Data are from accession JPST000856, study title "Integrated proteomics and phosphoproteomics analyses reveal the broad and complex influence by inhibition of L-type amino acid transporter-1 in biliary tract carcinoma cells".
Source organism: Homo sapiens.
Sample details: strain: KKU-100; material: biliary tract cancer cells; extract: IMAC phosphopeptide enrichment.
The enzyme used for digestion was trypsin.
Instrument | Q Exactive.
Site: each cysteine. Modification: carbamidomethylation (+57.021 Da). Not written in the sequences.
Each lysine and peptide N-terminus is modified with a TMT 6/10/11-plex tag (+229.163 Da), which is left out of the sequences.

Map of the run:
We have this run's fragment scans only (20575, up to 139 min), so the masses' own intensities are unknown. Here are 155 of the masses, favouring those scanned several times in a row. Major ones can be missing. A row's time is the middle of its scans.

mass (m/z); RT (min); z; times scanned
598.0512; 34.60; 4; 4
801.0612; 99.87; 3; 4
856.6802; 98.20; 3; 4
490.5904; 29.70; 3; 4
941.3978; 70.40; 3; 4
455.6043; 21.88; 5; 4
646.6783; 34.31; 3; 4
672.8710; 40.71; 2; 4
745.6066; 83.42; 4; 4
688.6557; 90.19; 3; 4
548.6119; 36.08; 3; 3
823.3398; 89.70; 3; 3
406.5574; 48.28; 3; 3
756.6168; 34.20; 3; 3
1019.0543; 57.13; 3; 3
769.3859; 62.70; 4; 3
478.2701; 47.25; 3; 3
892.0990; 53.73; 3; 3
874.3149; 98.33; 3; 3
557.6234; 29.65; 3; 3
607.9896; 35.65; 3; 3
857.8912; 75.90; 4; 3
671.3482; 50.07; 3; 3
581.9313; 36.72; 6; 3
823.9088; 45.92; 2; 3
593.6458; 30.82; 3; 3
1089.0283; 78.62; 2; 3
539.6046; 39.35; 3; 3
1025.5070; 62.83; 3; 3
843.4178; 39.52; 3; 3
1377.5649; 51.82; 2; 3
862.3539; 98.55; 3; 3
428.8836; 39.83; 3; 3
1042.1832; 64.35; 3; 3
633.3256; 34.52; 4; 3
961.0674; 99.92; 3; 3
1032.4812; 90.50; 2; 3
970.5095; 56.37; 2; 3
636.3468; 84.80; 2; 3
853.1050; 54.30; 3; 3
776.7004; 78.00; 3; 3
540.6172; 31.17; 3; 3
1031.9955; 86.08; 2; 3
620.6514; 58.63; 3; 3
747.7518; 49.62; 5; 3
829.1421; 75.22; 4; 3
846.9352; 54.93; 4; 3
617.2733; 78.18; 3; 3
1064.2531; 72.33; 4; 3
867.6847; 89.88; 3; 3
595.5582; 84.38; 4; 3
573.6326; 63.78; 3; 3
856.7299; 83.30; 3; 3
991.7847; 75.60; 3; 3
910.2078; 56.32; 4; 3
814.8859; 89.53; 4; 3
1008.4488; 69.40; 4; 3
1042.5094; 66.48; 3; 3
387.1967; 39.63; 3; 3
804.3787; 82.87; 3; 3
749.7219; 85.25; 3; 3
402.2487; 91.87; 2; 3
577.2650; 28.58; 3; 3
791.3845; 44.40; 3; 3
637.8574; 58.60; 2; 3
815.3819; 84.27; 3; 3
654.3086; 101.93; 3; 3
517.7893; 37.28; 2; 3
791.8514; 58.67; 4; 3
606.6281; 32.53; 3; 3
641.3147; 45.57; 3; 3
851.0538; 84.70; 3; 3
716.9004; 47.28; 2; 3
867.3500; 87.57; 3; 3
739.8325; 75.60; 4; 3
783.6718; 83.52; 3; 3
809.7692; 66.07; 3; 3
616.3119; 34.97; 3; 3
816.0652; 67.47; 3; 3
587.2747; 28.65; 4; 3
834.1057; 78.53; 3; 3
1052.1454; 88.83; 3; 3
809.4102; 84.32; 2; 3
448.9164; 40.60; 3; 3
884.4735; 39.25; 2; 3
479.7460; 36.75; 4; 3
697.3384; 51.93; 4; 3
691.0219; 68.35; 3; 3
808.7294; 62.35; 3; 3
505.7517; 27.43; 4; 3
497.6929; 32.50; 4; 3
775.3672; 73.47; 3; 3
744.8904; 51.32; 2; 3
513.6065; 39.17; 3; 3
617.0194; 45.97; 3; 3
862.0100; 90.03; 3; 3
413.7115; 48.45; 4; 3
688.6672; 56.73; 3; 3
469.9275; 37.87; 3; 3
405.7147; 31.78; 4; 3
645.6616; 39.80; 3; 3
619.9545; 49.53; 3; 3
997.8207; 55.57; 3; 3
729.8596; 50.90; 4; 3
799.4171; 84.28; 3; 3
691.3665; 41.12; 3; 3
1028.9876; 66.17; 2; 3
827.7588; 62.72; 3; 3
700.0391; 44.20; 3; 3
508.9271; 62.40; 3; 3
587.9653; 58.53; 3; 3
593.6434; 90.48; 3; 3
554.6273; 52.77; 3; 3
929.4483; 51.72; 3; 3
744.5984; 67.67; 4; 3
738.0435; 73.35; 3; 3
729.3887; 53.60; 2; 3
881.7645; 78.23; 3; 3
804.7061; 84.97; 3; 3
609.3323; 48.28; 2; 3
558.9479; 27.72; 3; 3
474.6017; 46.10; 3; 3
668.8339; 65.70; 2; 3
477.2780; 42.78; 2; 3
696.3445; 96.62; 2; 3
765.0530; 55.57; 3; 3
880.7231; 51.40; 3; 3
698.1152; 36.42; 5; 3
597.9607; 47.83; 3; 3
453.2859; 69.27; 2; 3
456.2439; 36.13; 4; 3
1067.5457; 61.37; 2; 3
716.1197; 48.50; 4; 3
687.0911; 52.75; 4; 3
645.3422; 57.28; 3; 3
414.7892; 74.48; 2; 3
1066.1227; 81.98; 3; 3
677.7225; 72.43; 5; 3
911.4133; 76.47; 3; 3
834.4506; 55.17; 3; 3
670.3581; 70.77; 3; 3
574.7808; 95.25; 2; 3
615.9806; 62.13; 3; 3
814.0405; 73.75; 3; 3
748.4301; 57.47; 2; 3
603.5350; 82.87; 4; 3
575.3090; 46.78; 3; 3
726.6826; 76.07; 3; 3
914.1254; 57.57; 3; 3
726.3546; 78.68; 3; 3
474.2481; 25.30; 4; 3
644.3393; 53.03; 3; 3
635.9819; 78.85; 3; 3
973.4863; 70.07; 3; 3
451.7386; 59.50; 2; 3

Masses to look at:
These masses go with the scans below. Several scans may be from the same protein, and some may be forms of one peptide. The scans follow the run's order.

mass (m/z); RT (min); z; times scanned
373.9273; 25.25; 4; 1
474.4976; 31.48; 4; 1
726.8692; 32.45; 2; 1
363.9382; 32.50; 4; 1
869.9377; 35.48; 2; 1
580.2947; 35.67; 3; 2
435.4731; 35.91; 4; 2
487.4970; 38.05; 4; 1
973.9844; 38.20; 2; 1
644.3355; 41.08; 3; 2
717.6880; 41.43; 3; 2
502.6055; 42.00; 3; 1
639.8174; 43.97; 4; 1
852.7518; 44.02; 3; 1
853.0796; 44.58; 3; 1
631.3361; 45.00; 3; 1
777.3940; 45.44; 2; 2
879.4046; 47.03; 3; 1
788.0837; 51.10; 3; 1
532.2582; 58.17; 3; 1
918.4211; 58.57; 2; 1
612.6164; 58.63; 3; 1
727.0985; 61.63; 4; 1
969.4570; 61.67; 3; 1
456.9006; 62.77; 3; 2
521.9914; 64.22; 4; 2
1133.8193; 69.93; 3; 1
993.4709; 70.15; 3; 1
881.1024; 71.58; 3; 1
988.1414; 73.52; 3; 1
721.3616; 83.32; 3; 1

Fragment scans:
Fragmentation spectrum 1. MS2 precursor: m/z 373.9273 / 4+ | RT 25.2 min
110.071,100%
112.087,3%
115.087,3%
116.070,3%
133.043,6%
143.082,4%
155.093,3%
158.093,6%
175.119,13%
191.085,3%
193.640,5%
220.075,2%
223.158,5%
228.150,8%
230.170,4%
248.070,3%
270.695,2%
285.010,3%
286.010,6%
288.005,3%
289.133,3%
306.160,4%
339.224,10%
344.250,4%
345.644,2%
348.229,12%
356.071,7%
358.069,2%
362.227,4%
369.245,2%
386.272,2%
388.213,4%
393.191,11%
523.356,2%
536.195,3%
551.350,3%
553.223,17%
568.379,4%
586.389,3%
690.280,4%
Peak assignments:
| m/z | ion |
|---|---|
| 110.071 | imm(H) |
| 112.087 | imm(R-NH3) |
| 133.043 | imm(C(cam)) |
| 158.093 | y1-NH3 |
| 175.119 | y1 |
| 193.640 | b1++ |
| 220.075 | CS-CO internal |
| 228.150 | b2-H3PO4++ |
| 230.170 | whole tag |
| 248.070 | CS internal |
| 289.133 | y2-NH3 |
| 306.160 | y2 |
| 345.644 | y5++ |
| 386.272 | b1 |
| 393.191 | y3 |
| 536.195 | y4-NH3 |
| 553.223 | y4 |
| 568.379 | b3-H3PO4 |
| 690.280 | y5 |
Match: RS[+79.9663]LHHCSMR
Conf.: 99%
Protein: Inactive rhomboid protein 2 (RHBDF2, Q6PJF5)

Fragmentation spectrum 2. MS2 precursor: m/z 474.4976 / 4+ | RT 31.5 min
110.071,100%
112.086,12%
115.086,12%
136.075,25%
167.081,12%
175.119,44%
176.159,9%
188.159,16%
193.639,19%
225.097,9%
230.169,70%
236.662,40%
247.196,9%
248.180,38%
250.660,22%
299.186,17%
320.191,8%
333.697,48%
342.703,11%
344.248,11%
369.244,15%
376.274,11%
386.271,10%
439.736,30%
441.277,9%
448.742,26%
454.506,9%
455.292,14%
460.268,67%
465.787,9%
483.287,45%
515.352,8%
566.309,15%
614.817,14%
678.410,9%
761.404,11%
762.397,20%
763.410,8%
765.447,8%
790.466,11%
Peak assignments:
| m/z | ion |
|---|---|
| 110.071 | imm(H) |
| 112.086 | imm(R-NH3) |
| 136.075 | imm(Y) |
| 175.119 | y1 |
| 193.639 | b1++ |
| 225.097 | HS internal |
| 230.169 | whole tag |
| 250.660 | b2++ |
| 299.186 | b3++ |
| 333.697 | b4-H3PO4++ |
| 386.271 | b1 |
| 439.736 | b6-H3PO4++ |
| 460.268 | y5++ |
| 483.287 | b2-NH3 |
| 515.352 | y2-NH3 |
| 566.309 | y7++ |
| 678.410 | y3-NH3 |
| 765.447 | y4-NH3 |
Match: RNPS[+79.9663]PDHSYKR
Conf.: 99%
Protein: U2 small nuclear ribonucleoprotein auxiliary factor 35 kDa subunit-related protein 2 (ZRSR2, Q15696)

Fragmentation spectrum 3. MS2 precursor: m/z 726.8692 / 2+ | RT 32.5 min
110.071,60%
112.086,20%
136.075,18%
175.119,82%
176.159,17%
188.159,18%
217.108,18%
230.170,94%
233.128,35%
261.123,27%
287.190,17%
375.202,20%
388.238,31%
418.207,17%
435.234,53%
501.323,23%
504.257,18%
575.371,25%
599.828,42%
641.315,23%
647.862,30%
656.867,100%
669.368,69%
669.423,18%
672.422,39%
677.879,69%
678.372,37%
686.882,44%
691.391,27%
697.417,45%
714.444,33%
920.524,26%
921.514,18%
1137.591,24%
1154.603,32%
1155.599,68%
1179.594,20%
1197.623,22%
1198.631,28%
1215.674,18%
Peak assignments:
| m/z | ion |
|---|---|
| 110.071 | imm(H) |
| 112.086 | imm(R-NH3) |
| 136.075 | imm(Y) |
| 175.119 | y1 |
| 230.170 | whole tag |
| 287.190 | b1 |
| 388.238 | b2 |
| 418.207 | y3-NH3 |
| 435.234 | y3 |
| 501.323 | b3 |
| 504.257 | y4-H3PO4 |
| 641.315 | y5-H3PO4 |
| 677.879 | precursor-H3PO4++ |
| 697.417 | b5-NH3 |
| 714.444 | b5 |
| 920.524 | b7-H3PO4 |
Match: GTLGRHS[+79.9663]PYR
Conf.: 99%
Protein: Abl interactor 2 (ABI2, Q9NYB9)

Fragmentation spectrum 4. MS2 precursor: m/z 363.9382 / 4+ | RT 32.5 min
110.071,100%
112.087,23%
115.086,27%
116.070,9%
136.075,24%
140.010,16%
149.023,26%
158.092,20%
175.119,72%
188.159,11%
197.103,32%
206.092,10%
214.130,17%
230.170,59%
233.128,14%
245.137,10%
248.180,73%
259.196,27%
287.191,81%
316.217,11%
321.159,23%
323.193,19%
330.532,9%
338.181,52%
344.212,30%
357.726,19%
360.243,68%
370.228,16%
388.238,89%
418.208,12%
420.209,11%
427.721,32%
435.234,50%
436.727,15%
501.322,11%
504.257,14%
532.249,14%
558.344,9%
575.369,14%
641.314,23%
Same neutral mass as scan 3, in a different charge state and at about the same time. Recurring here: scan 3's b1, b2, b3, y1 and y3.
Peak assignments:
| m/z | ion |
|---|---|
| 110.071 | imm(H) |
| 112.087 | imm(R-NH3) |
| 136.075 | imm(Y) |
| 158.092 | y1-NH3 |
| 175.119 | y1 |
| 214.130 | GR internal |
| 230.170 | whole tag |
| 259.196 | a1 |
| 287.191 | b1 |
| 338.181 | y2 |
| 357.726 | b5++ |
| 360.243 | a2 |
| 370.228 | b2-H2O |
| 388.238 | b2 |
| 418.208 | y3-NH3 |
| 427.721 | y7-H3PO4++ |
| 435.234 | y3 |
| 501.322 | b3 |
| 504.257 | y4-H3PO4 |
| 558.344 | b4 |
| 641.314 | y5-H3PO4 |
Match: GTLGRHS[+79.9663]PYR
Conf.: 99%
Protein: Abl interactor 2 (ABI2, Q9NYB9)

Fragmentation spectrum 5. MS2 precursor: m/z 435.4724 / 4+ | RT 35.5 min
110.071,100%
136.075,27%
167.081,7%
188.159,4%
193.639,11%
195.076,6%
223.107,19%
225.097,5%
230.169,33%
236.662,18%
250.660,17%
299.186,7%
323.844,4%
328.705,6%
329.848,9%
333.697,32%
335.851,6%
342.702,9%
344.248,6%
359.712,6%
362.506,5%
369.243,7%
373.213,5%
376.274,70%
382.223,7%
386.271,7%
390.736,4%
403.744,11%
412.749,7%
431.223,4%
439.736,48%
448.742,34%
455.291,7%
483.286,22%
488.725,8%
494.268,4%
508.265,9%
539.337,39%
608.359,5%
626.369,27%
Against scan 2, this peptide measures about 156.10 Da lighter. The peaks in common include scan 2's b1, b1++, b2++ and b3++.
Peak assignments:
| m/z | ion |
|---|---|
| 110.071 | imm(H) |
| 136.075 | imm(Y) |
| 193.639 | b1++ |
| 225.097 | HS internal |
| 230.169 | whole tag |
| 250.660 | b2++ |
| 299.186 | b3++ |
| 333.697 | b4-H3PO4++ |
| 373.213 | y4-H2O++ |
| 376.274 | y1 |
| 386.271 | b1 |
| 483.286 | b2-NH3 |
| 488.725 | b6++ |
| 508.265 | b7-H3PO4++ |
| 539.337 | y2 |
| 608.359 | y3-H2O |
| 626.369 | y3 |
Match: RNPS[+79.9663]PDHSYK
Conf.: 98%
Protein: U2 small nuclear ribonucleoprotein auxiliary factor 35 kDa subunit-related protein 2 (ZRSR2, Q15696)

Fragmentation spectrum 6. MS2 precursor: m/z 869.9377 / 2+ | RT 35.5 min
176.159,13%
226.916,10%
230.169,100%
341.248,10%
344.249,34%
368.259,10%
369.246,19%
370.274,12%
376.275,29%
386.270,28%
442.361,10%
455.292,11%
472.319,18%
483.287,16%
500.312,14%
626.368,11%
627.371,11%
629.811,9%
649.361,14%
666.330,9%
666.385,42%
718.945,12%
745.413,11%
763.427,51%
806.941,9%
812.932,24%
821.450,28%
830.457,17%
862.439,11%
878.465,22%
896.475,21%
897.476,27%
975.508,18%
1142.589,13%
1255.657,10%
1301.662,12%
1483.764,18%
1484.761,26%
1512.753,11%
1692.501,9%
Same neutral mass as scan 5, in a different charge state and at about the same time. Shared peaks include that scan's b1, y1 and y3.
Peak assignments:
| m/z | ion |
|---|---|
| 230.169 | whole tag |
| 376.275 | y1 |
| 386.270 | b1 |
| 472.319 | a2 |
| 483.287 | b2-NH3 |
| 500.312 | b2 |
| 626.368 | y3 |
| 666.385 | b4-H3PO4 |
| 745.413 | y4-H2O |
| 763.427 | y4 |
| 975.508 | y6 |
Match: RNPS[+79.9663]PDHSYK
Conf.: 99%
Protein: U2 small nuclear ribonucleoprotein auxiliary factor 35 kDa subunit-related protein 2 (ZRSR2, Q15696)

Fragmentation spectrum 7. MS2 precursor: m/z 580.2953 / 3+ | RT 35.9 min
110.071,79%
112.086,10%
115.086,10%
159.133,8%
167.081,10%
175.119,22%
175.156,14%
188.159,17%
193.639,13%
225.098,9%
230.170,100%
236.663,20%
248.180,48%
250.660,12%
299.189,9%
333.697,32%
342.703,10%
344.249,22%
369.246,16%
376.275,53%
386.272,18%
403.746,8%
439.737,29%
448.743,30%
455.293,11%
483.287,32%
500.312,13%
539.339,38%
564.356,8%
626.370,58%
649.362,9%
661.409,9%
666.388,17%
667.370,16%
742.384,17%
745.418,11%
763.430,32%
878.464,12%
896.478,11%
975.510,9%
The same neutral mass as scan 6, in a different charge state and at about the same time. The peaks in common include scan 6's b1, b2, y1, y3, y4 and y6.
Peak assignments:
| m/z | ion |
|---|---|
| 110.071 | imm(H) |
| 112.086 | imm(R-NH3) |
| 193.639 | b1++ |
| 225.098 | HS internal |
| 230.170 | whole tag |
| 250.660 | b2++ |
| 299.189 | b3++ |
| 333.697 | b4-H3PO4++ |
| 376.275 | y1 |
| 386.272 | b1 |
| 483.287 | b2-NH3 |
| 500.312 | b2 |
| 539.339 | y2 |
| 626.370 | y3 |
| 666.388 | b4-H3PO4 |
| 745.418 | y4-H2O |
| 763.430 | y4 |
| 878.464 | y5 |
| 975.510 | y6 |
Match: RNPS[+79.9663]PDHSYK
Conf.: 95%
Protein: U2 small nuclear ribonucleoprotein auxiliary factor 35 kDa subunit-related protein 2 (ZRSR2, Q15696)

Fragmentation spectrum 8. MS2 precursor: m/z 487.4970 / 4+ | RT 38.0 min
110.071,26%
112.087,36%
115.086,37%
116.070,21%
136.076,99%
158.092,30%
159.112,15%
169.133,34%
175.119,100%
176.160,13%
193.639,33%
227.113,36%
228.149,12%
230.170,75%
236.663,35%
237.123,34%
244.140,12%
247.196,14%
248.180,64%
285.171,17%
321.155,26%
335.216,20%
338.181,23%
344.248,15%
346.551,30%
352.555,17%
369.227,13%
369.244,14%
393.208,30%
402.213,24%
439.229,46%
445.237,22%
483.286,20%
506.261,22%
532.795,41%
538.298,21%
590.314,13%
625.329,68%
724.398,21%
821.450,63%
Peak assignments:
| m/z | ion |
|---|---|
| 112.087 | imm(R-NH3) |
| 136.076 | imm(Y) |
| 158.092 | y1-NH3 |
| 175.119 | y1 |
| 193.639 | b1++ |
| 230.170 | whole tag |
| 244.140 | SR internal |
| 285.171 | b3-H3PO4++ |
| 321.155 | y2-NH3 |
| 338.181 | y2 |
| 393.208 | b5-H3PO4++ |
| 439.229 | y3 |
| 483.286 | b2-NH3 |
| 532.795 | y9++ |
| 538.298 | y4 |
| 590.314 | y10++ |
| 625.329 | y5 |
| 724.398 | y6 |
| 821.450 | y7 |
Match: RNS[+79.9663]TDSRPVSVTYR
Conf.: 85%
Competing matches: RNST[+79.9663]DSRPVSVTYR 10%
Protein: WD repeat-containing protein 20 (WDR20, Q8TBZ3)

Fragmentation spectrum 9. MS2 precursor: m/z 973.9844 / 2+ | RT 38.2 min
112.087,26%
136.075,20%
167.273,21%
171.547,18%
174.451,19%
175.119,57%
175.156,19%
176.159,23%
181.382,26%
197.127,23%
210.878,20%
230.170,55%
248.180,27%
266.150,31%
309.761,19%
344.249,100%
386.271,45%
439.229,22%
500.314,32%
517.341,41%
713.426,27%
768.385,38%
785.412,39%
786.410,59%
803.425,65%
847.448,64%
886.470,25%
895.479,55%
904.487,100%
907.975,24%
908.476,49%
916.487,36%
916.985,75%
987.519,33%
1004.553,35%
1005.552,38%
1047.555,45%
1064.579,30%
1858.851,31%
Peak assignments:
| m/z | ion |
|---|---|
| 112.087 | imm(R-NH3) |
| 136.075 | imm(Y) |
| 175.119 | y1 |
| 230.170 | whole tag |
| 386.271 | b1 |
| 439.229 | y3 |
| 500.314 | b2 |
| 785.412 | b5-H3PO4 |
| 1047.555 | y9-NH3 |
| 1064.579 | y9 |
Match: RNS[+79.9663]TDSRPVSVTYR
Conf.: 55%
Competing matches: RNST[+79.9663]DSRPVSVTYR 25%
Protein: WD repeat-containing protein 20 (WDR20, Q8TBZ3), if the peptide is right

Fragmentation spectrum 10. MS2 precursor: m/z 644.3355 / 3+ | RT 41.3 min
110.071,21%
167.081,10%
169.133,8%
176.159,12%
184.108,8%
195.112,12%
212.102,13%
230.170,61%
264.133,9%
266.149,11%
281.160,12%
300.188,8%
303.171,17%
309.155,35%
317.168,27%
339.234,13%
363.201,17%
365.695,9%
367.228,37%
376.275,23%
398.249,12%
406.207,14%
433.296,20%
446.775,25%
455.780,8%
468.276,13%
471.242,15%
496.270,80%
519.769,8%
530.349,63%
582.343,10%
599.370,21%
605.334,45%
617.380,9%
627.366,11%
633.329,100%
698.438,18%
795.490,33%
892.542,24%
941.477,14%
Peak assignments:
| m/z | ion |
|---|---|
| 110.071 | imm(H) |
| 184.108 | PN-CO internal |
| 195.112 | PP internal |
| 212.102 | PN internal |
| 230.170 | whole tag |
| 300.188 | y4-H3PO4++ |
| 309.155 | PPN internal |
| 317.168 | b3++ |
| 339.234 | a1 |
| 365.695 | b4++ |
| 367.228 | b1 |
| 376.275 | y1 |
| 398.249 | y6-H3PO4++ |
| 406.207 | PPNP internal |
| 433.296 | y2 |
| 446.775 | y7-H3PO4++ |
| 468.276 | a2 |
| 471.242 | b6++ |
| 496.270 | b2 |
| 519.769 | b7++ |
| 530.349 | y3 |
| 599.370 | y4-H3PO4 |
| 605.334 | a3 |
| 633.329 | b3 |
| 698.438 | y5-H3PO4 |
| 795.490 | y6-H3PO4 |
| 892.542 | y7-H3PO4 |
| 941.477 | b6 |
Match: HEHPPNPPVS[+79.9663]PGK
Conf.: 99%
Protein: Activating transcription factor 7-interacting protein 1 (ATF7IP, Q6VMQ6)

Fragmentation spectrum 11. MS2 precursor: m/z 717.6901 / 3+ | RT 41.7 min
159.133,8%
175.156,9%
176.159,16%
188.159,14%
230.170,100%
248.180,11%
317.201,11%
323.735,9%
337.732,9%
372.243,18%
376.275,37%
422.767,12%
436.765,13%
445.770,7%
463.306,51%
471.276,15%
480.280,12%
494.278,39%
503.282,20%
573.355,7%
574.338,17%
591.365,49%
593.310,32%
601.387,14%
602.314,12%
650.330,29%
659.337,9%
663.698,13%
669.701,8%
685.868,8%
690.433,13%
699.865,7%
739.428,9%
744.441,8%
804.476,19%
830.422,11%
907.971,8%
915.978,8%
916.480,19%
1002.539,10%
Peak assignments:
| m/z | ion |
|---|---|
| 230.170 | whole tag |
| 317.201 | b1 |
| 337.732 | b2++ |
| 372.243 | b3-H3PO4++ |
| 376.275 | y1 |
| 436.765 | b4-H3PO4++ |
| 463.306 | y2 |
| 494.278 | b5-H3PO4++ |
| 573.355 | y3-H2O |
| 574.338 | y3-NH3 |
| 591.365 | y3 |
| 690.433 | y4 |
| 804.476 | y5 |
| 1002.539 | y7-CH4SO |
Match: SKS[+79.9663]EDM[+15.9949]DNVQSK
Conf.: 98%
Protein: Activating transcription factor 7-interacting protein 1 (ATF7IP, Q6VMQ6)

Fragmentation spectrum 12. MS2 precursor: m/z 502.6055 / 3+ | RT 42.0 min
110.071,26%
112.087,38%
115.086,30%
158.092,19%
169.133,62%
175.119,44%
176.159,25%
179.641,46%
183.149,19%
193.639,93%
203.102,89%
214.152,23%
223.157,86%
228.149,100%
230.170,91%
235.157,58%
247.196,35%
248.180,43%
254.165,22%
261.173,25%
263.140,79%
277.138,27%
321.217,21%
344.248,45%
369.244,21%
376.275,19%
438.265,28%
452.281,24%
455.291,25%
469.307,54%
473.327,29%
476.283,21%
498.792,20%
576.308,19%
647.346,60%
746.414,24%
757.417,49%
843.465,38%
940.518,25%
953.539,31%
Peak assignments:
| m/z | ion |
|---|---|
| 112.087 | imm(R-NH3) |
| 193.639 | b1++ |
| 203.102 | y2 |
| 228.149 | b2-H3PO4++ |
| 230.170 | whole tag |
| 277.138 | b2++ |
| 455.291 | b2-H3PO4 |
| 757.417 | y7 |
| 953.539 | y9 |
Match: RS[+79.9663]PVSTRPLPS
Conf.: 60%
Protein: Protein LSM14 homolog A (LSM14A, Q8ND56), if the peptide is right

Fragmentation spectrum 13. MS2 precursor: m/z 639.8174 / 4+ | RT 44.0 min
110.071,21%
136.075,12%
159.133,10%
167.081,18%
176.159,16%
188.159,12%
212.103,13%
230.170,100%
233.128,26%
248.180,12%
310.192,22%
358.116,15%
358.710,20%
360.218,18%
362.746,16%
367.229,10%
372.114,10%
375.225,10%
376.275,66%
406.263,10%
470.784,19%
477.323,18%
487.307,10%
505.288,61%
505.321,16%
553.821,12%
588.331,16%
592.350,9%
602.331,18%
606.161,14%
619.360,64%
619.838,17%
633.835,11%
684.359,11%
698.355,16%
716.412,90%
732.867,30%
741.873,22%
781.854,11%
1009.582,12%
Peak assignments:
| m/z | ion |
|---|---|
| 110.071 | imm(H) |
| 136.075 | imm(Y) |
| 212.103 | PN internal |
| 230.170 | whole tag |
| 358.710 | y4++ |
| 362.746 | b2++ |
| 367.229 | b1 |
| 376.275 | y1 |
| 406.263 | b3++ |
| 470.784 | b4++ |
| 487.307 | y2-H2O |
| 505.321 | y2 |
| 553.821 | b6-H3PO4++ |
| 602.331 | y3-NH3 |
| 619.360 | y3 |
| 633.835 | b7-H3PO4++ |
| 698.355 | b8-H3PO4++ |
| 716.412 | y4 |
| 741.873 | b9-H3PO4++ |
| 781.854 | b9-H2O++ |
| 1009.582 | b5-H3PO4 |
Match: HKSES[+79.9663]PCESPYPNEK
Conf.: 99%
Protein: THO complex subunit 2 (THOC2, Q8NI27)

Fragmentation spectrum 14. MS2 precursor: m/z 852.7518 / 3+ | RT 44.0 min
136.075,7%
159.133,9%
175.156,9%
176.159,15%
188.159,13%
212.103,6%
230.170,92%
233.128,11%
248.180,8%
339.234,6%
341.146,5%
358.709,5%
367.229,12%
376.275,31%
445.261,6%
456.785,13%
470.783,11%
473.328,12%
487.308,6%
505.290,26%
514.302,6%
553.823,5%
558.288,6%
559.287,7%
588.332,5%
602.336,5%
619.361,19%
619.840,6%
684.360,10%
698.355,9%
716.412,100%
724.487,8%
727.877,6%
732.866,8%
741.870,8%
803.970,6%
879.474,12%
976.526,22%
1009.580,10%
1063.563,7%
The same neutral mass as scan 13, at another charge and at about the same time. Shared peaks include that scan's b1, b4++, y1, y3, y4 and y4++.
Peak assignments:
| m/z | ion |
|---|---|
| 136.075 | imm(Y) |
| 212.103 | PN internal |
| 230.170 | whole tag |
| 339.234 | a1 |
| 341.146 | PNE internal |
| 358.709 | y4++ |
| 367.229 | b1 |
| 376.275 | y1 |
| 470.783 | b4++ |
| 487.308 | y2-H2O |
| 505.290 | b5-H3PO4++ |
| 553.823 | b6-H3PO4++ |
| 602.336 | y3-NH3 |
| 619.361 | y3 |
| 698.355 | b8-H3PO4++ |
| 716.412 | y4 |
| 724.487 | b2 |
| 741.870 | b9-H3PO4++ |
| 879.474 | y5 |
| 976.526 | y6 |
| 1009.580 | b5-H3PO4 |
| 1063.563 | y7 |
Match: HKSES[+79.9663]PCESPYPNEK
Conf.: 98%
Protein: THO complex subunit 2 (THOC2, Q8NI27)

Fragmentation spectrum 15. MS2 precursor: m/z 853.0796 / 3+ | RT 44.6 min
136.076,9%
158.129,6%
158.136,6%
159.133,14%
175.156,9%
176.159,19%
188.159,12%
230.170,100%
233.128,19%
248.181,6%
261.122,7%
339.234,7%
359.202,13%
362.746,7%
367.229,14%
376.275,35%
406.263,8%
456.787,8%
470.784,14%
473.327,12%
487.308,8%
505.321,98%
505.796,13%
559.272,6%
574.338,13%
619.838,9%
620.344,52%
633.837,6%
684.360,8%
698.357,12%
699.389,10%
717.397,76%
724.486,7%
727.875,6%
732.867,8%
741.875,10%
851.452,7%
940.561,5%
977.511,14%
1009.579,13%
Relative to scan 13, this peptide measures about 0.98 Da heavier. The peaks in common include scan 13's b1, b2++, b3++, b4++, y1 and y2. Shifted by that mass, divided by the ion's charge: scan 13's y3 to 620.344, y4 to 717.397, y4++ to 359.202.
Peak assignments:
| m/z | ion |
|---|---|
| 136.076 | imm(Y) |
| 230.170 | whole tag |
| 339.234 | a1 |
| 359.202 | y4++ |
| 362.746 | b2++ |
| 367.229 | b1 |
| 376.275 | y1 |
| 406.263 | b3++ |
| 470.784 | b4++ |
| 487.308 | y2-H2O |
| 505.321 | y2 |
| 574.338 | KSE internal |
| 620.344 | y3 |
| 633.837 | b7-H2O++ |
| 698.357 | b8-H2O++ |
| 699.389 | y4-H2O |
| 717.397 | y4 |
| 724.486 | b2 |
| 741.875 | b9-H2O++ |
| 940.561 | b4 |
| 1009.579 | b5-H2O |
Match: HKSESPCESPY[+79.9663]PN[+0.9840]EK
Conf.: 70%
Protein: THO complex subunit 2 (THOC2, Q8NI27), if the peptide is right

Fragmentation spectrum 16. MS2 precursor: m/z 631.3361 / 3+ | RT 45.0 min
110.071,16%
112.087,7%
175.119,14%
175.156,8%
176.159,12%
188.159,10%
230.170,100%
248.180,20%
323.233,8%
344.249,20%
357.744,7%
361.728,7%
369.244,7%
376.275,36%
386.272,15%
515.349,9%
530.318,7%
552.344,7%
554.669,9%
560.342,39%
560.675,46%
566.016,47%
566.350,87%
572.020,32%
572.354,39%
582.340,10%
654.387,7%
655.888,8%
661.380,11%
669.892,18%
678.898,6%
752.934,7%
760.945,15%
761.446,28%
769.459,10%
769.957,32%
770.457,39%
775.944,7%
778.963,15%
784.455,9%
Peak assignments:
| m/z | ion |
|---|---|
| 112.087 | imm(R-NH3) |
| 230.170 | whole tag |
| 323.233 | y3++ |
| 357.744 | y4-H3PO4++ |
| 376.275 | y1 |
| 386.272 | b1 |
| 515.349 | y2-NH3 |
| 654.387 | b4-H3PO4 |
Match: RQAS[+79.9663]LSQS[+79.9663]IRK
Conf.: 40%
Competing matches: RQASLS[+79.9663]QS[+79.9663]IRK 40%; RQAS[+79.9663]LS[+79.9663]QSIRK 5%
Protein: Inactive rhomboid protein 2 (RHBDF2, Q6PJF5)

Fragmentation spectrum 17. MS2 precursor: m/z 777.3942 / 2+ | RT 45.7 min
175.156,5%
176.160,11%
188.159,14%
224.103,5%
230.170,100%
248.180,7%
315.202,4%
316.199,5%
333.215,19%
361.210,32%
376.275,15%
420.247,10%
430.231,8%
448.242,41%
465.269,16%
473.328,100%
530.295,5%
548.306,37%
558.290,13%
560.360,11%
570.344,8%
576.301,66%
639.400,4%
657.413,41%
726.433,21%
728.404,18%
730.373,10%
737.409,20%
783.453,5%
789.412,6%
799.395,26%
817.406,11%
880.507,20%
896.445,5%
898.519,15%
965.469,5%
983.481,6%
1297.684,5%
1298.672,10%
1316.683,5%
Peak assignments:
| m/z | ion |
|---|---|
| 230.170 | whole tag |
| 333.215 | a1 |
| 361.210 | b1 |
| 376.275 | y1 |
| 420.247 | a2 |
| 430.231 | b2-H2O |
| 448.242 | b2 |
| 473.328 | y2 |
| 548.306 | a3 |
| 558.290 | b3-H2O |
| 560.360 | y3 |
| 576.301 | b3 |
| 639.400 | y4-H2O |
| 657.413 | y4 |
| 726.433 | y5-H3PO4 |
| 728.404 | precursor-H3PO4++ |
| 730.373 | b5 |
| 783.453 | y6-H3PO4 |
| 799.395 | b6-H3PO4 |
| 880.507 | y7-H3PO4 |
| 896.445 | b7-H3PO4 |
| 983.481 | b8-H3PO4 |
Match: MSQPGS[+79.9663]PSPK
Conf.: 98%
Protein: Chromodomain-helicase-DNA-binding protein 4 (CHD4, Q14839)

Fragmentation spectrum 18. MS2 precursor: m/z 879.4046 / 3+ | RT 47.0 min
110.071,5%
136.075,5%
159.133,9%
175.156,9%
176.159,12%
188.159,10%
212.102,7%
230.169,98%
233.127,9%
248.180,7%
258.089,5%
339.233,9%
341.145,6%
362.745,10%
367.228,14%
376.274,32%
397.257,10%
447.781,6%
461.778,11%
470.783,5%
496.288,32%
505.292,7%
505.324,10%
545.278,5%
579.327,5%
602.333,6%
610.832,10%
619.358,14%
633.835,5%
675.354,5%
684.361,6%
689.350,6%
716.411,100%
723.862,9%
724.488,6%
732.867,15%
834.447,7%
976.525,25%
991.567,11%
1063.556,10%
Peak assignments:
| m/z | ion |
|---|---|
| 110.071 | imm(H) |
| 136.075 | imm(Y) |
| 212.102 | PN internal |
| 230.169 | whole tag |
| 258.089 | PC internal |
| 339.233 | a1 |
| 341.145 | PNE internal |
| 362.745 | b2++ |
| 367.228 | b1 |
| 376.274 | y1 |
| 397.257 | b3-H3PO4++ |
| 461.778 | b4-H3PO4++ |
| 505.292 | b5-H3PO4++ |
| 545.278 | b5-H2O++ |
| 602.333 | y3-NH3 |
| 619.358 | y3 |
| 633.835 | b7-H3PO4++ |
| 716.411 | y4 |
| 724.488 | b2 |
| 976.525 | y6 |
Match: HKS[+79.9663]ESPCES[+79.9663]PYPNEK
Conf.: 45%
Competing matches: HKS[+79.9663]ES[+79.9663]PCESPYPNEK 40%; HKSES[+79.9663]PCES[+79.9663]PYPNEK 15%
Protein: THO complex subunit 2 (THOC2, Q8NI27)

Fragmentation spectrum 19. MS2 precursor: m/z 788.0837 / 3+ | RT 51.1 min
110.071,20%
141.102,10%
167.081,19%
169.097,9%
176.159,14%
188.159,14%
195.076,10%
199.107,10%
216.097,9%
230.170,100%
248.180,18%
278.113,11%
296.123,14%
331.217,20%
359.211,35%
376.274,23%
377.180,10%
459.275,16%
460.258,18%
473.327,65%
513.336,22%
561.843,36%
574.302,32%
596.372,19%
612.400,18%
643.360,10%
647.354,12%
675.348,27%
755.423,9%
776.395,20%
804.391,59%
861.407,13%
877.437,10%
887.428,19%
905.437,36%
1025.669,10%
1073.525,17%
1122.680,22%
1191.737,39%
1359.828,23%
Peak assignments:
| m/z | ion |
|---|---|
| 141.102 | PA-CO internal |
| 169.097 | PA internal |
| 199.107 | TP internal |
| 216.097 | TN internal |
| 230.170 | whole tag |
| 331.217 | a1 |
| 359.211 | b1 |
| 376.274 | y1 |
| 460.258 | b2 |
| 473.327 | y2 |
| 513.336 | y7++ |
| 574.302 | b3 |
| 596.372 | y9-H3PO4++ |
| 612.400 | y3-NH3 |
| 647.354 | a4 |
| 675.348 | b4 |
| 755.423 | precursor-H3PO4+++ |
| 776.395 | a5 |
| 804.391 | b5 |
| 887.428 | b6-H2O |
| 905.437 | b6 |
| 1025.669 | y7 |
| 1073.525 | b8 |
| 1191.737 | y9-H3PO4 |
| 1359.828 | y11-H3PO4 |
Match: ETNTETPAPS[+79.9663]PTVVRPK
Conf.: 99%
Protein: Protein KIBRA (WWC1, Q8IX03)

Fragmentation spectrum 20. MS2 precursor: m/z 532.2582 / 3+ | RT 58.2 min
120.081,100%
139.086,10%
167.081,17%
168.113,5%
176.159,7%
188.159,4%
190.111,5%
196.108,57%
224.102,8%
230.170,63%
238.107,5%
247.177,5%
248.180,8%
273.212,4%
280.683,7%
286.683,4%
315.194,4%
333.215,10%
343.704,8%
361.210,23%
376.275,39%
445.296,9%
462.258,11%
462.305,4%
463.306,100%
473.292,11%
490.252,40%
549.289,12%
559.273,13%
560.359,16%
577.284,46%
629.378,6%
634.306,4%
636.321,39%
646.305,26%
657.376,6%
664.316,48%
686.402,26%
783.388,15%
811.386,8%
Peak assignments:
| m/z | ion |
|---|---|
| 120.081 | imm(F) |
| 230.170 | whole tag |
| 280.683 | y3++ |
| 315.194 | y4-H3PO4++ |
| 333.215 | a1 |
| 343.704 | y5-H3PO4++ |
| 361.210 | b1 |
| 376.275 | y1 |
| 445.296 | y2-H2O |
| 462.258 | a2 |
| 463.306 | y2 |
| 490.252 | b2 |
| 549.289 | a3 |
| 559.273 | b3-H2O |
| 560.359 | y3 |
| 577.284 | b3 |
| 629.378 | y4-H3PO4 |
| 636.321 | a4 |
| 646.305 | b4-H2O |
| 664.316 | b4 |
| 686.402 | y5-H3PO4 |
| 783.388 | a5 |
| 811.386 | b5 |
Match: MESSFGS[+79.9663]PSK
Conf.: 99%
Protein: Activating transcription factor 7-interacting protein 1 (ATF7IP, Q6VMQ6)

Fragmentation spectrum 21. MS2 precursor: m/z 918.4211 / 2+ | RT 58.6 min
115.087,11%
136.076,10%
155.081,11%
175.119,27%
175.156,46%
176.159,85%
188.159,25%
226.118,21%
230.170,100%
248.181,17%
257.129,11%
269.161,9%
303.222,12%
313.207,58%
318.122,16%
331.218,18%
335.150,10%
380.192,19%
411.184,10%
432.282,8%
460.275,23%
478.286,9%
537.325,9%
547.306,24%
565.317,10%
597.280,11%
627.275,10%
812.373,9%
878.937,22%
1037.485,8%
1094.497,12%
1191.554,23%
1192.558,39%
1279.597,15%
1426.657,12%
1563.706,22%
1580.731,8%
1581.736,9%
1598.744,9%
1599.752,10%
Peak assignments:
| m/z | ion |
|---|---|
| 136.076 | imm(Y) |
| 175.119 | y1 |
| 230.170 | whole tag |
| 303.222 | a1 |
| 318.122 | y2-NH3 |
| 331.218 | b1 |
| 335.150 | y2 |
| 380.192 | PGPQ internal |
| 460.275 | b2-H2O |
| 478.286 | b2 |
| 547.306 | b3-H3PO4 |
| 597.280 | y4 |
| 627.275 | b3-H2O |
| 812.373 | y6 |
| 1037.485 | y8 |
| 1094.497 | y9 |
| 1191.554 | y10 |
Match: TFS[+79.9663]PGPQSQYVCR
Conf.: 65%
Competing matches: T[+79.9663]FSPGPQSQYVCR 35%
Protein: Protein KIBRA (WWC1, Q8IX03)

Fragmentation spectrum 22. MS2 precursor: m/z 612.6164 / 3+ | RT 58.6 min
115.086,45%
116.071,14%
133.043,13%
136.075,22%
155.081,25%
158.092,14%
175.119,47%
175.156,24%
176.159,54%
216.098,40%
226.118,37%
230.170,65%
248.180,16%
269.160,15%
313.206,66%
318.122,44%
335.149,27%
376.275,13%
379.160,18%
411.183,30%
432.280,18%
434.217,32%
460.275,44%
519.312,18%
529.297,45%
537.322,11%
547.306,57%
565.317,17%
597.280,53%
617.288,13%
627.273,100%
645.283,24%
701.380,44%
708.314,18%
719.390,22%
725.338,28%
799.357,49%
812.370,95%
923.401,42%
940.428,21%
Peak assignments:
| m/z | ion |
|---|---|
| 133.043 | imm(C(cam)) |
| 136.075 | imm(Y) |
| 155.081 | PG internal |
| 158.092 | y1-NH3 |
| 175.119 | y1 |
| 216.098 | QS internal |
| 226.118 | PQ internal |
| 230.170 | whole tag |
| 318.122 | y2-NH3 |
| 335.149 | y2 |
| 379.160 | SQY internal |
| 411.183 | b1 |
| 434.217 | y3 |
| 460.275 | b2-H3PO4 |
| 547.306 | b3-H3PO4 |
| 597.280 | y4 |
| 617.288 | a3 |
| 627.273 | b3-H2O |
| 645.283 | b3 |
| 701.380 | b5-H3PO4 |
| 708.314 | y5-NH3 |
| 725.338 | y5 |
| 799.357 | b5 |
| 812.370 | y6 |
| 923.401 | y7-NH3 |
| 940.428 | y7 |
Match: T[+79.9663]FSPGPQSQYVCR
Conf.: 98%
Protein: Protein KIBRA (WWC1, Q8IX03)

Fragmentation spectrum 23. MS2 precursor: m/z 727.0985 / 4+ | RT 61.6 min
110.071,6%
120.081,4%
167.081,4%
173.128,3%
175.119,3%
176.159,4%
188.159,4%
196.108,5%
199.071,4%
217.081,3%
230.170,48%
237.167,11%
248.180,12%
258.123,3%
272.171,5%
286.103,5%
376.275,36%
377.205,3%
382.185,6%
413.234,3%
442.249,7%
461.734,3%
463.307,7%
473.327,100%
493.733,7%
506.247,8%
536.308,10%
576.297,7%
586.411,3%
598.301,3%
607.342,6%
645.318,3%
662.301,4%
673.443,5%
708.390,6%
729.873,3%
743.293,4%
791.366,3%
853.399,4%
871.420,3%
Peak assignments:
| m/z | ion |
|---|---|
| 120.081 | imm(F) |
| 199.071 | ES-H2O internal |
| 217.081 | ES internal |
| 230.170 | whole tag |
| 237.167 | y2++ |
| 376.275 | y1 |
| 377.205 | b1 |
| 442.249 | b2-CH4SO |
| 473.327 | y2 |
| 506.247 | b2 |
| 586.411 | y3 |
| 662.301 | b4-H3PO4 |
| 673.443 | y4 |
Match: M[+15.9949]ES[+79.9663]SFGS[+79.9663]PSKQESSESLPK
Conf.: 15%
Competing matches: M[+15.9949]ESS[+79.9663]FGS[+79.9663]PSKQESSESLPK 15%; M[+15.9949]ESSFGS[+79.9663]PSKQES[+79.9663]SESLPK 10%; M[+15.9949]ESSFGS[+79.9663]PS[+79.9663]KQESSESLPK 10%
Protein: Activating transcription factor 7-interacting protein 1 (ATF7IP, Q6VMQ6), if the peptide is right

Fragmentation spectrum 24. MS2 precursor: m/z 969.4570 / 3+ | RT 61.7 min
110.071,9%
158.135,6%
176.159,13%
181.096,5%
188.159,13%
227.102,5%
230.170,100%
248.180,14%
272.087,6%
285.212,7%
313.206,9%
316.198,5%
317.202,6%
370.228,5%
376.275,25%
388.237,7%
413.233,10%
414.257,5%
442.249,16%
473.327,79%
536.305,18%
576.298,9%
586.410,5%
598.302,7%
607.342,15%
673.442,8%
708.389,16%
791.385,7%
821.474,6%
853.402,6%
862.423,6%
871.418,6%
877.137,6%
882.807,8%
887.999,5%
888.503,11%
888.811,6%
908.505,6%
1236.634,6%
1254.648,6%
Peak assignments:
| m/z | ion |
|---|---|
| 230.170 | whole tag |
| 376.275 | y1 |
| 442.249 | b2-CH4SO |
| 473.327 | y2 |
| 586.410 | y3 |
| 673.442 | y4 |
| 887.999 | y12++ |
| 888.503 | y12++ M+1 |
Match: M[+15.9949]ES[+79.9663]SFGS[+79.9663]PSKQESSESLPK isolated at M+1
Conf.: 40%
Competing matches: M[+15.9949]ESS[+79.9663]FGS[+79.9663]PSKQESSESLPK isolated at M+1 35%; M[+15.9949]ES[+79.9663]S[+79.9663]FGSPSKQESSESLPK isolated at M+1 5%
Protein: Activating transcription factor 7-interacting protein 1 (ATF7IP, Q6VMQ6), if the peptide is right

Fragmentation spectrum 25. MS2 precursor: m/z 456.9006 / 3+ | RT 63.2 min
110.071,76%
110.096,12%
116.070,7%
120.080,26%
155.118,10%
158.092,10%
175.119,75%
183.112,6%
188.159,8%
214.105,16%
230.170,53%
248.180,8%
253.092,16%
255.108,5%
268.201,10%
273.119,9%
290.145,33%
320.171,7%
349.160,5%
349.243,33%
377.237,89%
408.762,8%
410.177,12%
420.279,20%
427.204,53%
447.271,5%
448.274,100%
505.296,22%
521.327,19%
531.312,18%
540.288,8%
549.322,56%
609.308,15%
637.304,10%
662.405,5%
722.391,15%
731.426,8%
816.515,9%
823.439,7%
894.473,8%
Peak assignments:
| m/z | ion |
|---|---|
| 110.071 | imm(H) |
| 120.080 | imm(F) |
| 158.092 | y1-NH3 |
| 175.119 | y1 |
| 214.105 | y3++ |
| 230.170 | whole tag |
| 253.092 | HD internal |
| 273.119 | y2-NH3 |
| 290.145 | y2 |
| 349.243 | a1 |
| 377.237 | b1 |
| 410.177 | y3-NH3 |
| 420.279 | a2 |
| 427.204 | y3 |
| 448.274 | b2 |
| 521.327 | a3 |
| 531.312 | b3-H2O |
| 540.288 | y4 |
| 549.322 | b3 |
| 609.308 | y5-H3PO4 |
| 662.405 | b4 |
| 722.391 | y6-H3PO4 |
| 731.426 | b5-H3PO4 |
| 823.439 | y7-H3PO4 |
| 894.473 | y8-H3PO4 |
Match: FATLS[+79.9663]LHDR
Conf.: 99%
Protein: WD repeat-containing protein 20 (WDR20, Q8TBZ3)

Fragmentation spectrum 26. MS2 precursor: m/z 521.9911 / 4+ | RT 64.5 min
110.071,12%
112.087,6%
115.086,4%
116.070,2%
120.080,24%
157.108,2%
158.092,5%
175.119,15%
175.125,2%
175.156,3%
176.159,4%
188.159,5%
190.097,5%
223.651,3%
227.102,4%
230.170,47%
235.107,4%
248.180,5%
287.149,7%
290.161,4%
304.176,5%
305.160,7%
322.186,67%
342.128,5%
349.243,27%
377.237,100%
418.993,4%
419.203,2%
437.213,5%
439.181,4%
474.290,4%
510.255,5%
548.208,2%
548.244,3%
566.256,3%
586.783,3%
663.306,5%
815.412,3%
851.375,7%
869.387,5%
Peak assignments:
| m/z | ion |
|---|---|
| 110.071 | imm(H) |
| 112.087 | imm(R-NH3) |
| 120.080 | imm(F) |
| 157.108 | y1-H2O |
| 158.092 | y1-NH3 |
| 175.119 | y1 |
| 227.102 | PE internal |
| 230.170 | whole tag |
| 304.176 | y2-H2O |
| 305.160 | y2-NH3 |
| 322.186 | y2 |
| 342.128 | PED internal |
| 349.243 | a1 |
| 377.237 | b1 |
| 419.203 | y3-H2O |
| 437.213 | y3 |
| 439.181 | PPED internal |
| 474.290 | b2 |
| 548.244 | y4-H2O |
| 566.256 | y4 |
| 586.783 | y9-H3PO4++ |
| 663.306 | y5 |
| 815.412 | b5 |
| 869.387 | y7-H3PO4 |
Match: FPPEDFRHS[+79.9663]PEDFR
Conf.: 99%
Protein: RNA-binding protein 12B (RBM12B, Q8IXT5)

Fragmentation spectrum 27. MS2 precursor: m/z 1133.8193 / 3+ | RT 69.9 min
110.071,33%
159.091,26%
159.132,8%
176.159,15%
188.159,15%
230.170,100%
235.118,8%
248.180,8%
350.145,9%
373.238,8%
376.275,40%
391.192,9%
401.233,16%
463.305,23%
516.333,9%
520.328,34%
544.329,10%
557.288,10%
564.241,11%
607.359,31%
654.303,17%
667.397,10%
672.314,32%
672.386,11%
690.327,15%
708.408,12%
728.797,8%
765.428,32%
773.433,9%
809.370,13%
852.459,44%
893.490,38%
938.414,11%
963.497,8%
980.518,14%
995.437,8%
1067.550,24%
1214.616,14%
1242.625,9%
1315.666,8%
Peak assignments:
| m/z | ion |
|---|---|
| 110.071 | imm(H) |
| 159.091 | imm(W) |
| 230.170 | whole tag |
| 373.238 | a2 |
| 376.275 | y1 |
| 401.233 | b2 |
| 463.305 | y2 |
| 520.328 | y3 |
| 557.288 | b4-H3PO4 |
| 607.359 | y4 |
| 672.314 | b5-H3PO4 |
| 708.408 | y5 |
| 765.428 | y6 |
| 809.370 | b6-H3PO4 |
| 852.459 | y7 |
| 938.414 | b7-H3PO4 |
| 963.497 | y8-NH3 |
| 980.518 | y8 |
| 995.437 | b8-H3PO4 |
| 1067.550 | y9 |
| 1214.616 | y10 |
| 1315.666 | y11 |
Match: GNSS[+79.9663]DHEGCWNEESWTFSQSGTSGSK
Conf.: 60%
Competing matches: GNS[+79.9663]SDHEGCWNEESWTFSQSGTSGSK 25%; GNSSDHEGCWNEES[+79.9663]WTFSQSGTSGSK 5%
Protein: HMG box transcription factor BBX (BBX, Q8WY36)

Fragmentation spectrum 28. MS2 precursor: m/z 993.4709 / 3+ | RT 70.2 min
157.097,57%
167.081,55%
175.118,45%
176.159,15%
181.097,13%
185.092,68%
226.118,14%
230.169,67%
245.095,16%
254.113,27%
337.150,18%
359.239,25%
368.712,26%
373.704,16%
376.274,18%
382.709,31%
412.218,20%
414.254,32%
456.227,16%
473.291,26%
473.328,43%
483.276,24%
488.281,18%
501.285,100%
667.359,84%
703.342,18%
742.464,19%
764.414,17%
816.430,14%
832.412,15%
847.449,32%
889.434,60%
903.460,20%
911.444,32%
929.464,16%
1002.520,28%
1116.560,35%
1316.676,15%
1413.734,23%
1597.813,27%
Peak assignments:
| m/z | ion |
|---|---|
| 157.097 | SP-CO internal |
| 167.081 | SP-H2O internal |
| 175.118 | y1 |
| 185.092 | SP internal |
| 230.169 | whole tag |
| 245.095 | PM[+15.9949] internal |
| 359.239 | y3 |
| 412.218 | PSLN internal |
| 414.254 | b2 |
| 473.291 | a3 |
| 483.276 | b3-H2O |
| 488.281 | y4 |
| 501.285 | b3 |
| 667.359 | b5-H3PO4 |
| 764.414 | b6-H3PO4 |
| 832.412 | y7 |
| 889.434 | y8 |
| 911.444 | b7-H3PO4 |
| 1002.520 | y9 |
| 1116.560 | y10 |
| 1316.676 | y12 |
| 1413.734 | y13 |
| 1597.813 | y15 |
Match: PSSPS[+79.9663]PM[+15.9949]PSSTPSPSLNLGNTEEAIR
Conf.: 95%
Protein: Caveolae-associated protein 2 (CAVIN2, O95810)

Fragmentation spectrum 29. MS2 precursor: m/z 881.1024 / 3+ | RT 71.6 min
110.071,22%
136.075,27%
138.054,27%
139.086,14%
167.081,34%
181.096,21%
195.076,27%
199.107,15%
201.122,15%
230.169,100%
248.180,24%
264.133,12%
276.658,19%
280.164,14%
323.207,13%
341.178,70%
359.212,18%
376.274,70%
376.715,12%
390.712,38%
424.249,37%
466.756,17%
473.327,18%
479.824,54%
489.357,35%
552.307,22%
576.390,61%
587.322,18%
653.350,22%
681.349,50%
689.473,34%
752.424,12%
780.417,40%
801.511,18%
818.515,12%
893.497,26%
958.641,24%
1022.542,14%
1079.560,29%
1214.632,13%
Peak assignments:
| m/z | ion |
|---|---|
| 110.071 | imm(H) |
| 136.075 | imm(Y) |
| 201.122 | LS internal |
| 230.169 | whole tag |
| 276.658 | b3++ |
| 341.178 | b4++ |
| 376.274 | y1 |
| 390.712 | b5++ |
| 424.249 | b2 |
| 489.357 | y2 |
| 552.307 | b3 |
| 576.390 | y3 |
| 653.350 | a4 |
| 681.349 | b4 |
| 689.473 | y4 |
| 752.424 | a5 |
| 780.417 | b5 |
| 818.515 | y5 |
| 893.497 | b6 |
| 1022.542 | b7 |
| 1079.560 | b8 |
Match: GHQEVLEGYPS[+79.9663]SETELSLK
Conf.: 30%
Competing matches: GHQEVLEGYPSS[+79.9663]ETELSLK 30%; GHQEVLEGYPSSET[+79.9663]ELSLK 25%; GHQEVLEGY[+79.9663]PSSETELSLK 15%
Protein: Ankyrin repeat domain-containing protein 50 (ANKRD50, Q9ULJ7)

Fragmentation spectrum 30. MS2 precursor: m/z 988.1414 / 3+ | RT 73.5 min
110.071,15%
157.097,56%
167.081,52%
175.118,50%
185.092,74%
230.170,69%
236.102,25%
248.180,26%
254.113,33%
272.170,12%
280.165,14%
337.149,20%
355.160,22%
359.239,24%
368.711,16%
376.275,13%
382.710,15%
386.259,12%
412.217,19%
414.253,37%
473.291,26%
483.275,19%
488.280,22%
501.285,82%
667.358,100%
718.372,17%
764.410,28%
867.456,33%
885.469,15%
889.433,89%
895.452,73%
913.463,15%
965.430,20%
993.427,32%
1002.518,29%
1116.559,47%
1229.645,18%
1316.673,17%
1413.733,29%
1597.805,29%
Relative to scan 28, the neutral mass is about 15.99 Da lighter. The peaks in common include that scan's y3, y4, y8, y9, y10, y12, y13 and y15.
Peak assignments:
| m/z | ion |
|---|---|
| 157.097 | SP-CO internal |
| 167.081 | SP-H2O internal |
| 175.118 | y1 |
| 185.092 | SP internal |
| 230.170 | whole tag |
| 359.239 | y3 |
| 386.259 | a2 |
| 412.217 | PSLN internal |
| 414.253 | b2 |
| 473.291 | a3 |
| 483.275 | b3-H2O |
| 488.280 | y4 |
| 501.285 | b3 |
| 667.358 | b5-H3PO4 |
| 718.372 | y6 |
| 764.410 | b6-H3PO4 |
| 889.433 | y8 |
| 895.452 | b7-H3PO4 |
| 965.430 | a7 |
| 993.427 | b7 |
| 1002.518 | y9 |
| 1116.559 | y10 |
| 1229.645 | y11 |
| 1316.673 | y12 |
| 1413.733 | y13 |
| 1597.805 | y15 |
Match: PSSPS[+79.9663]PMPSSTPSPSLNLGNTEEAIR
Conf.: 95%
Protein: Caveolae-associated protein 2 (CAVIN2, O95810)

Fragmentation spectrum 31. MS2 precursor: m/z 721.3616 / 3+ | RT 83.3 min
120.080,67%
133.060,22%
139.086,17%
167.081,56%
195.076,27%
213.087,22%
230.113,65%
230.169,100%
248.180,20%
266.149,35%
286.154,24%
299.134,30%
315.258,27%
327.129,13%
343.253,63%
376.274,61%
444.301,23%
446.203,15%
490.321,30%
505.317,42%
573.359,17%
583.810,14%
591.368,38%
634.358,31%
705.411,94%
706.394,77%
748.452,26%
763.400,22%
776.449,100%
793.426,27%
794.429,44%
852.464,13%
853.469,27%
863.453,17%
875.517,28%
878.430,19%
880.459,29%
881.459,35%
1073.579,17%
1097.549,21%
Peak assignments:
| m/z | ion |
|---|---|
| 120.080 | imm(F) |
| 230.169 | whole tag |
| 315.258 | a1 |
| 343.253 | b1 |
| 376.274 | y1 |
| 490.321 | b2 |
| 505.317 | y2 |
| 573.359 | b3-H2O |
| 591.368 | b3 |
| 634.358 | y3 |
| 705.411 | b4 |
| 748.452 | a5 |
| 763.400 | y4 |
| 776.449 | b5 |
| 875.517 | b6 |
| 878.430 | y5 |
| 1073.579 | b8-H3PO4 |
Match: LFTNAVES[+79.9663]LDEEEK
Conf.: 99%
Protein: Mis18-binding protein 1 (MIS18BP1, Q6P0N0)

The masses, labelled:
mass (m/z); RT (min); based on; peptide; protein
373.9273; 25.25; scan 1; RS[+79.9663]LHHCSMR; RHBDF2
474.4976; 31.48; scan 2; RNPS[+79.9663]PDHSYKR; ZRSR2
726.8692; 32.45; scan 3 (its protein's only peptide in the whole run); GTLGRHS[+79.9663]PYR; ABI2 (rests on one peptide)
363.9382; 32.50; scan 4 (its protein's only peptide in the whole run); GTLGRHS[+79.9663]PYR; ABI2 (rests on one peptide)
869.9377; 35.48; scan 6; RNPS[+79.9663]PDHSYK; ZRSR2
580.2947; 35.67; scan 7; RNPS[+79.9663]PDHSYK; ZRSR2
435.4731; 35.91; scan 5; RNPS[+79.9663]PDHSYK; ZRSR2
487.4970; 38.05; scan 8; RNS[+79.9663]TDSRPVSVTYR (site uncertain); WDR20
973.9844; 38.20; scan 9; RNS[+79.9663]TDSRPVSVTYR (uncertain); WDR20, if the peptide is right
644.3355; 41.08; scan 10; HEHPPNPPVS[+79.9663]PGK; ATF7IP
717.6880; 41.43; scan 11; SKS[+79.9663]EDM[+15.9949]DNVQSK; ATF7IP
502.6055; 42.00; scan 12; RS[+79.9663]PVSTRPLPS (uncertain); LSM14A, if the peptide is right
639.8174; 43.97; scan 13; HKSES[+79.9663]PCESPYPNEK; THOC2
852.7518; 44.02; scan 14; HKSES[+79.9663]PCESPYPNEK; THOC2
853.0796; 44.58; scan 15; HKSESPCESPY[+79.9663]PN[+0.9840]EK (uncertain); THOC2, if the peptide is right
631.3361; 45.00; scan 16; RQAS[+79.9663]LSQS[+79.9663]IRK (site uncertain); RHBDF2
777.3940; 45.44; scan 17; MSQPGS[+79.9663]PSPK; CHD4
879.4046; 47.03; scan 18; HKS[+79.9663]ESPCES[+79.9663]PYPNEK (site uncertain); THOC2
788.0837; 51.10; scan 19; ETNTETPAPS[+79.9663]PTVVRPK; WWC1
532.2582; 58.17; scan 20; MESSFGS[+79.9663]PSK; ATF7IP
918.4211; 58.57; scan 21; TFS[+79.9663]PGPQSQYVCR (site uncertain); WWC1
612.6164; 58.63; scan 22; T[+79.9663]FSPGPQSQYVCR; WWC1
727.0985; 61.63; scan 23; M[+15.9949]ES[+79.9663]SFGS[+79.9663]PSKQESSESLPK (only a guess); ATF7IP, if the peptide is right
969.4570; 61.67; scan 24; M[+15.9949]ES[+79.9663]SFGS[+79.9663]PSKQESSESLPK isolated at M+1 (only a guess); ATF7IP, if the peptide is right
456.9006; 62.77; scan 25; FATLS[+79.9663]LHDR; WDR20
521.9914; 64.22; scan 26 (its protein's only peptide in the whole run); FPPEDFRHS[+79.9663]PEDFR; RBM12B (rests on one peptide)
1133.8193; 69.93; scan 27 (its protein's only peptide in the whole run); GNSS[+79.9663]DHEGCWNEESWTFSQSGTSGSK (site uncertain); BBX (rests on one peptide)
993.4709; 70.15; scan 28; PSSPS[+79.9663]PM[+15.9949]PSSTPSPSLNLGNTEEAIR; CAVIN2
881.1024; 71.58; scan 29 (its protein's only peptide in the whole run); GHQEVLEGYPS[+79.9663]SETELSLK (site uncertain); ANKRD50 (rests on one peptide)
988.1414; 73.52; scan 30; PSSPS[+79.9663]PMPSSTPSPSLNLGNTEEAIR; CAVIN2
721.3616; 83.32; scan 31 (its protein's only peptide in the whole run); LFTNAVES[+79.9663]LDEEEK; MIS18BP1 (rests on one peptide)

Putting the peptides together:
- Scans 1 and 16: 2 peptides of Inactive rhomboid protein 2 (RHBDF2, Q6PJF5). These scans cover residues 110-120 and 142-150 of its 856 residues.
- Scans 2, 5, 6 and 7: 2 peptides of U2 small nuclear ribonucleoprotein auxiliary factor 35 kDa subunit-related protein 2 (ZRSR2, Q15696). These scans cover residues 381-391 of its 482 residues.
- Scans 8 and 25: 2 peptides of WD repeat-containing protein 20 (WDR20, Q8TBZ3). These scans cover residues 355-368 and 461-469 of its 569 residues. Scan 9 may belong here too.
- Scans 10, 11 and 20: 3 peptides of Activating transcription factor 7-interacting protein 1 (ATF7IP, Q6VMQ6). These scans cover residues 471-480, 557-568 and 664-676 of its 1270 residues. Scans 23 and 24 may belong here too.
- Scans 19, 21 and 22: 2 peptides of Protein KIBRA (WWC1, Q8IX03). These scans cover residues 890-906 and 929-941 of its 1113 residues.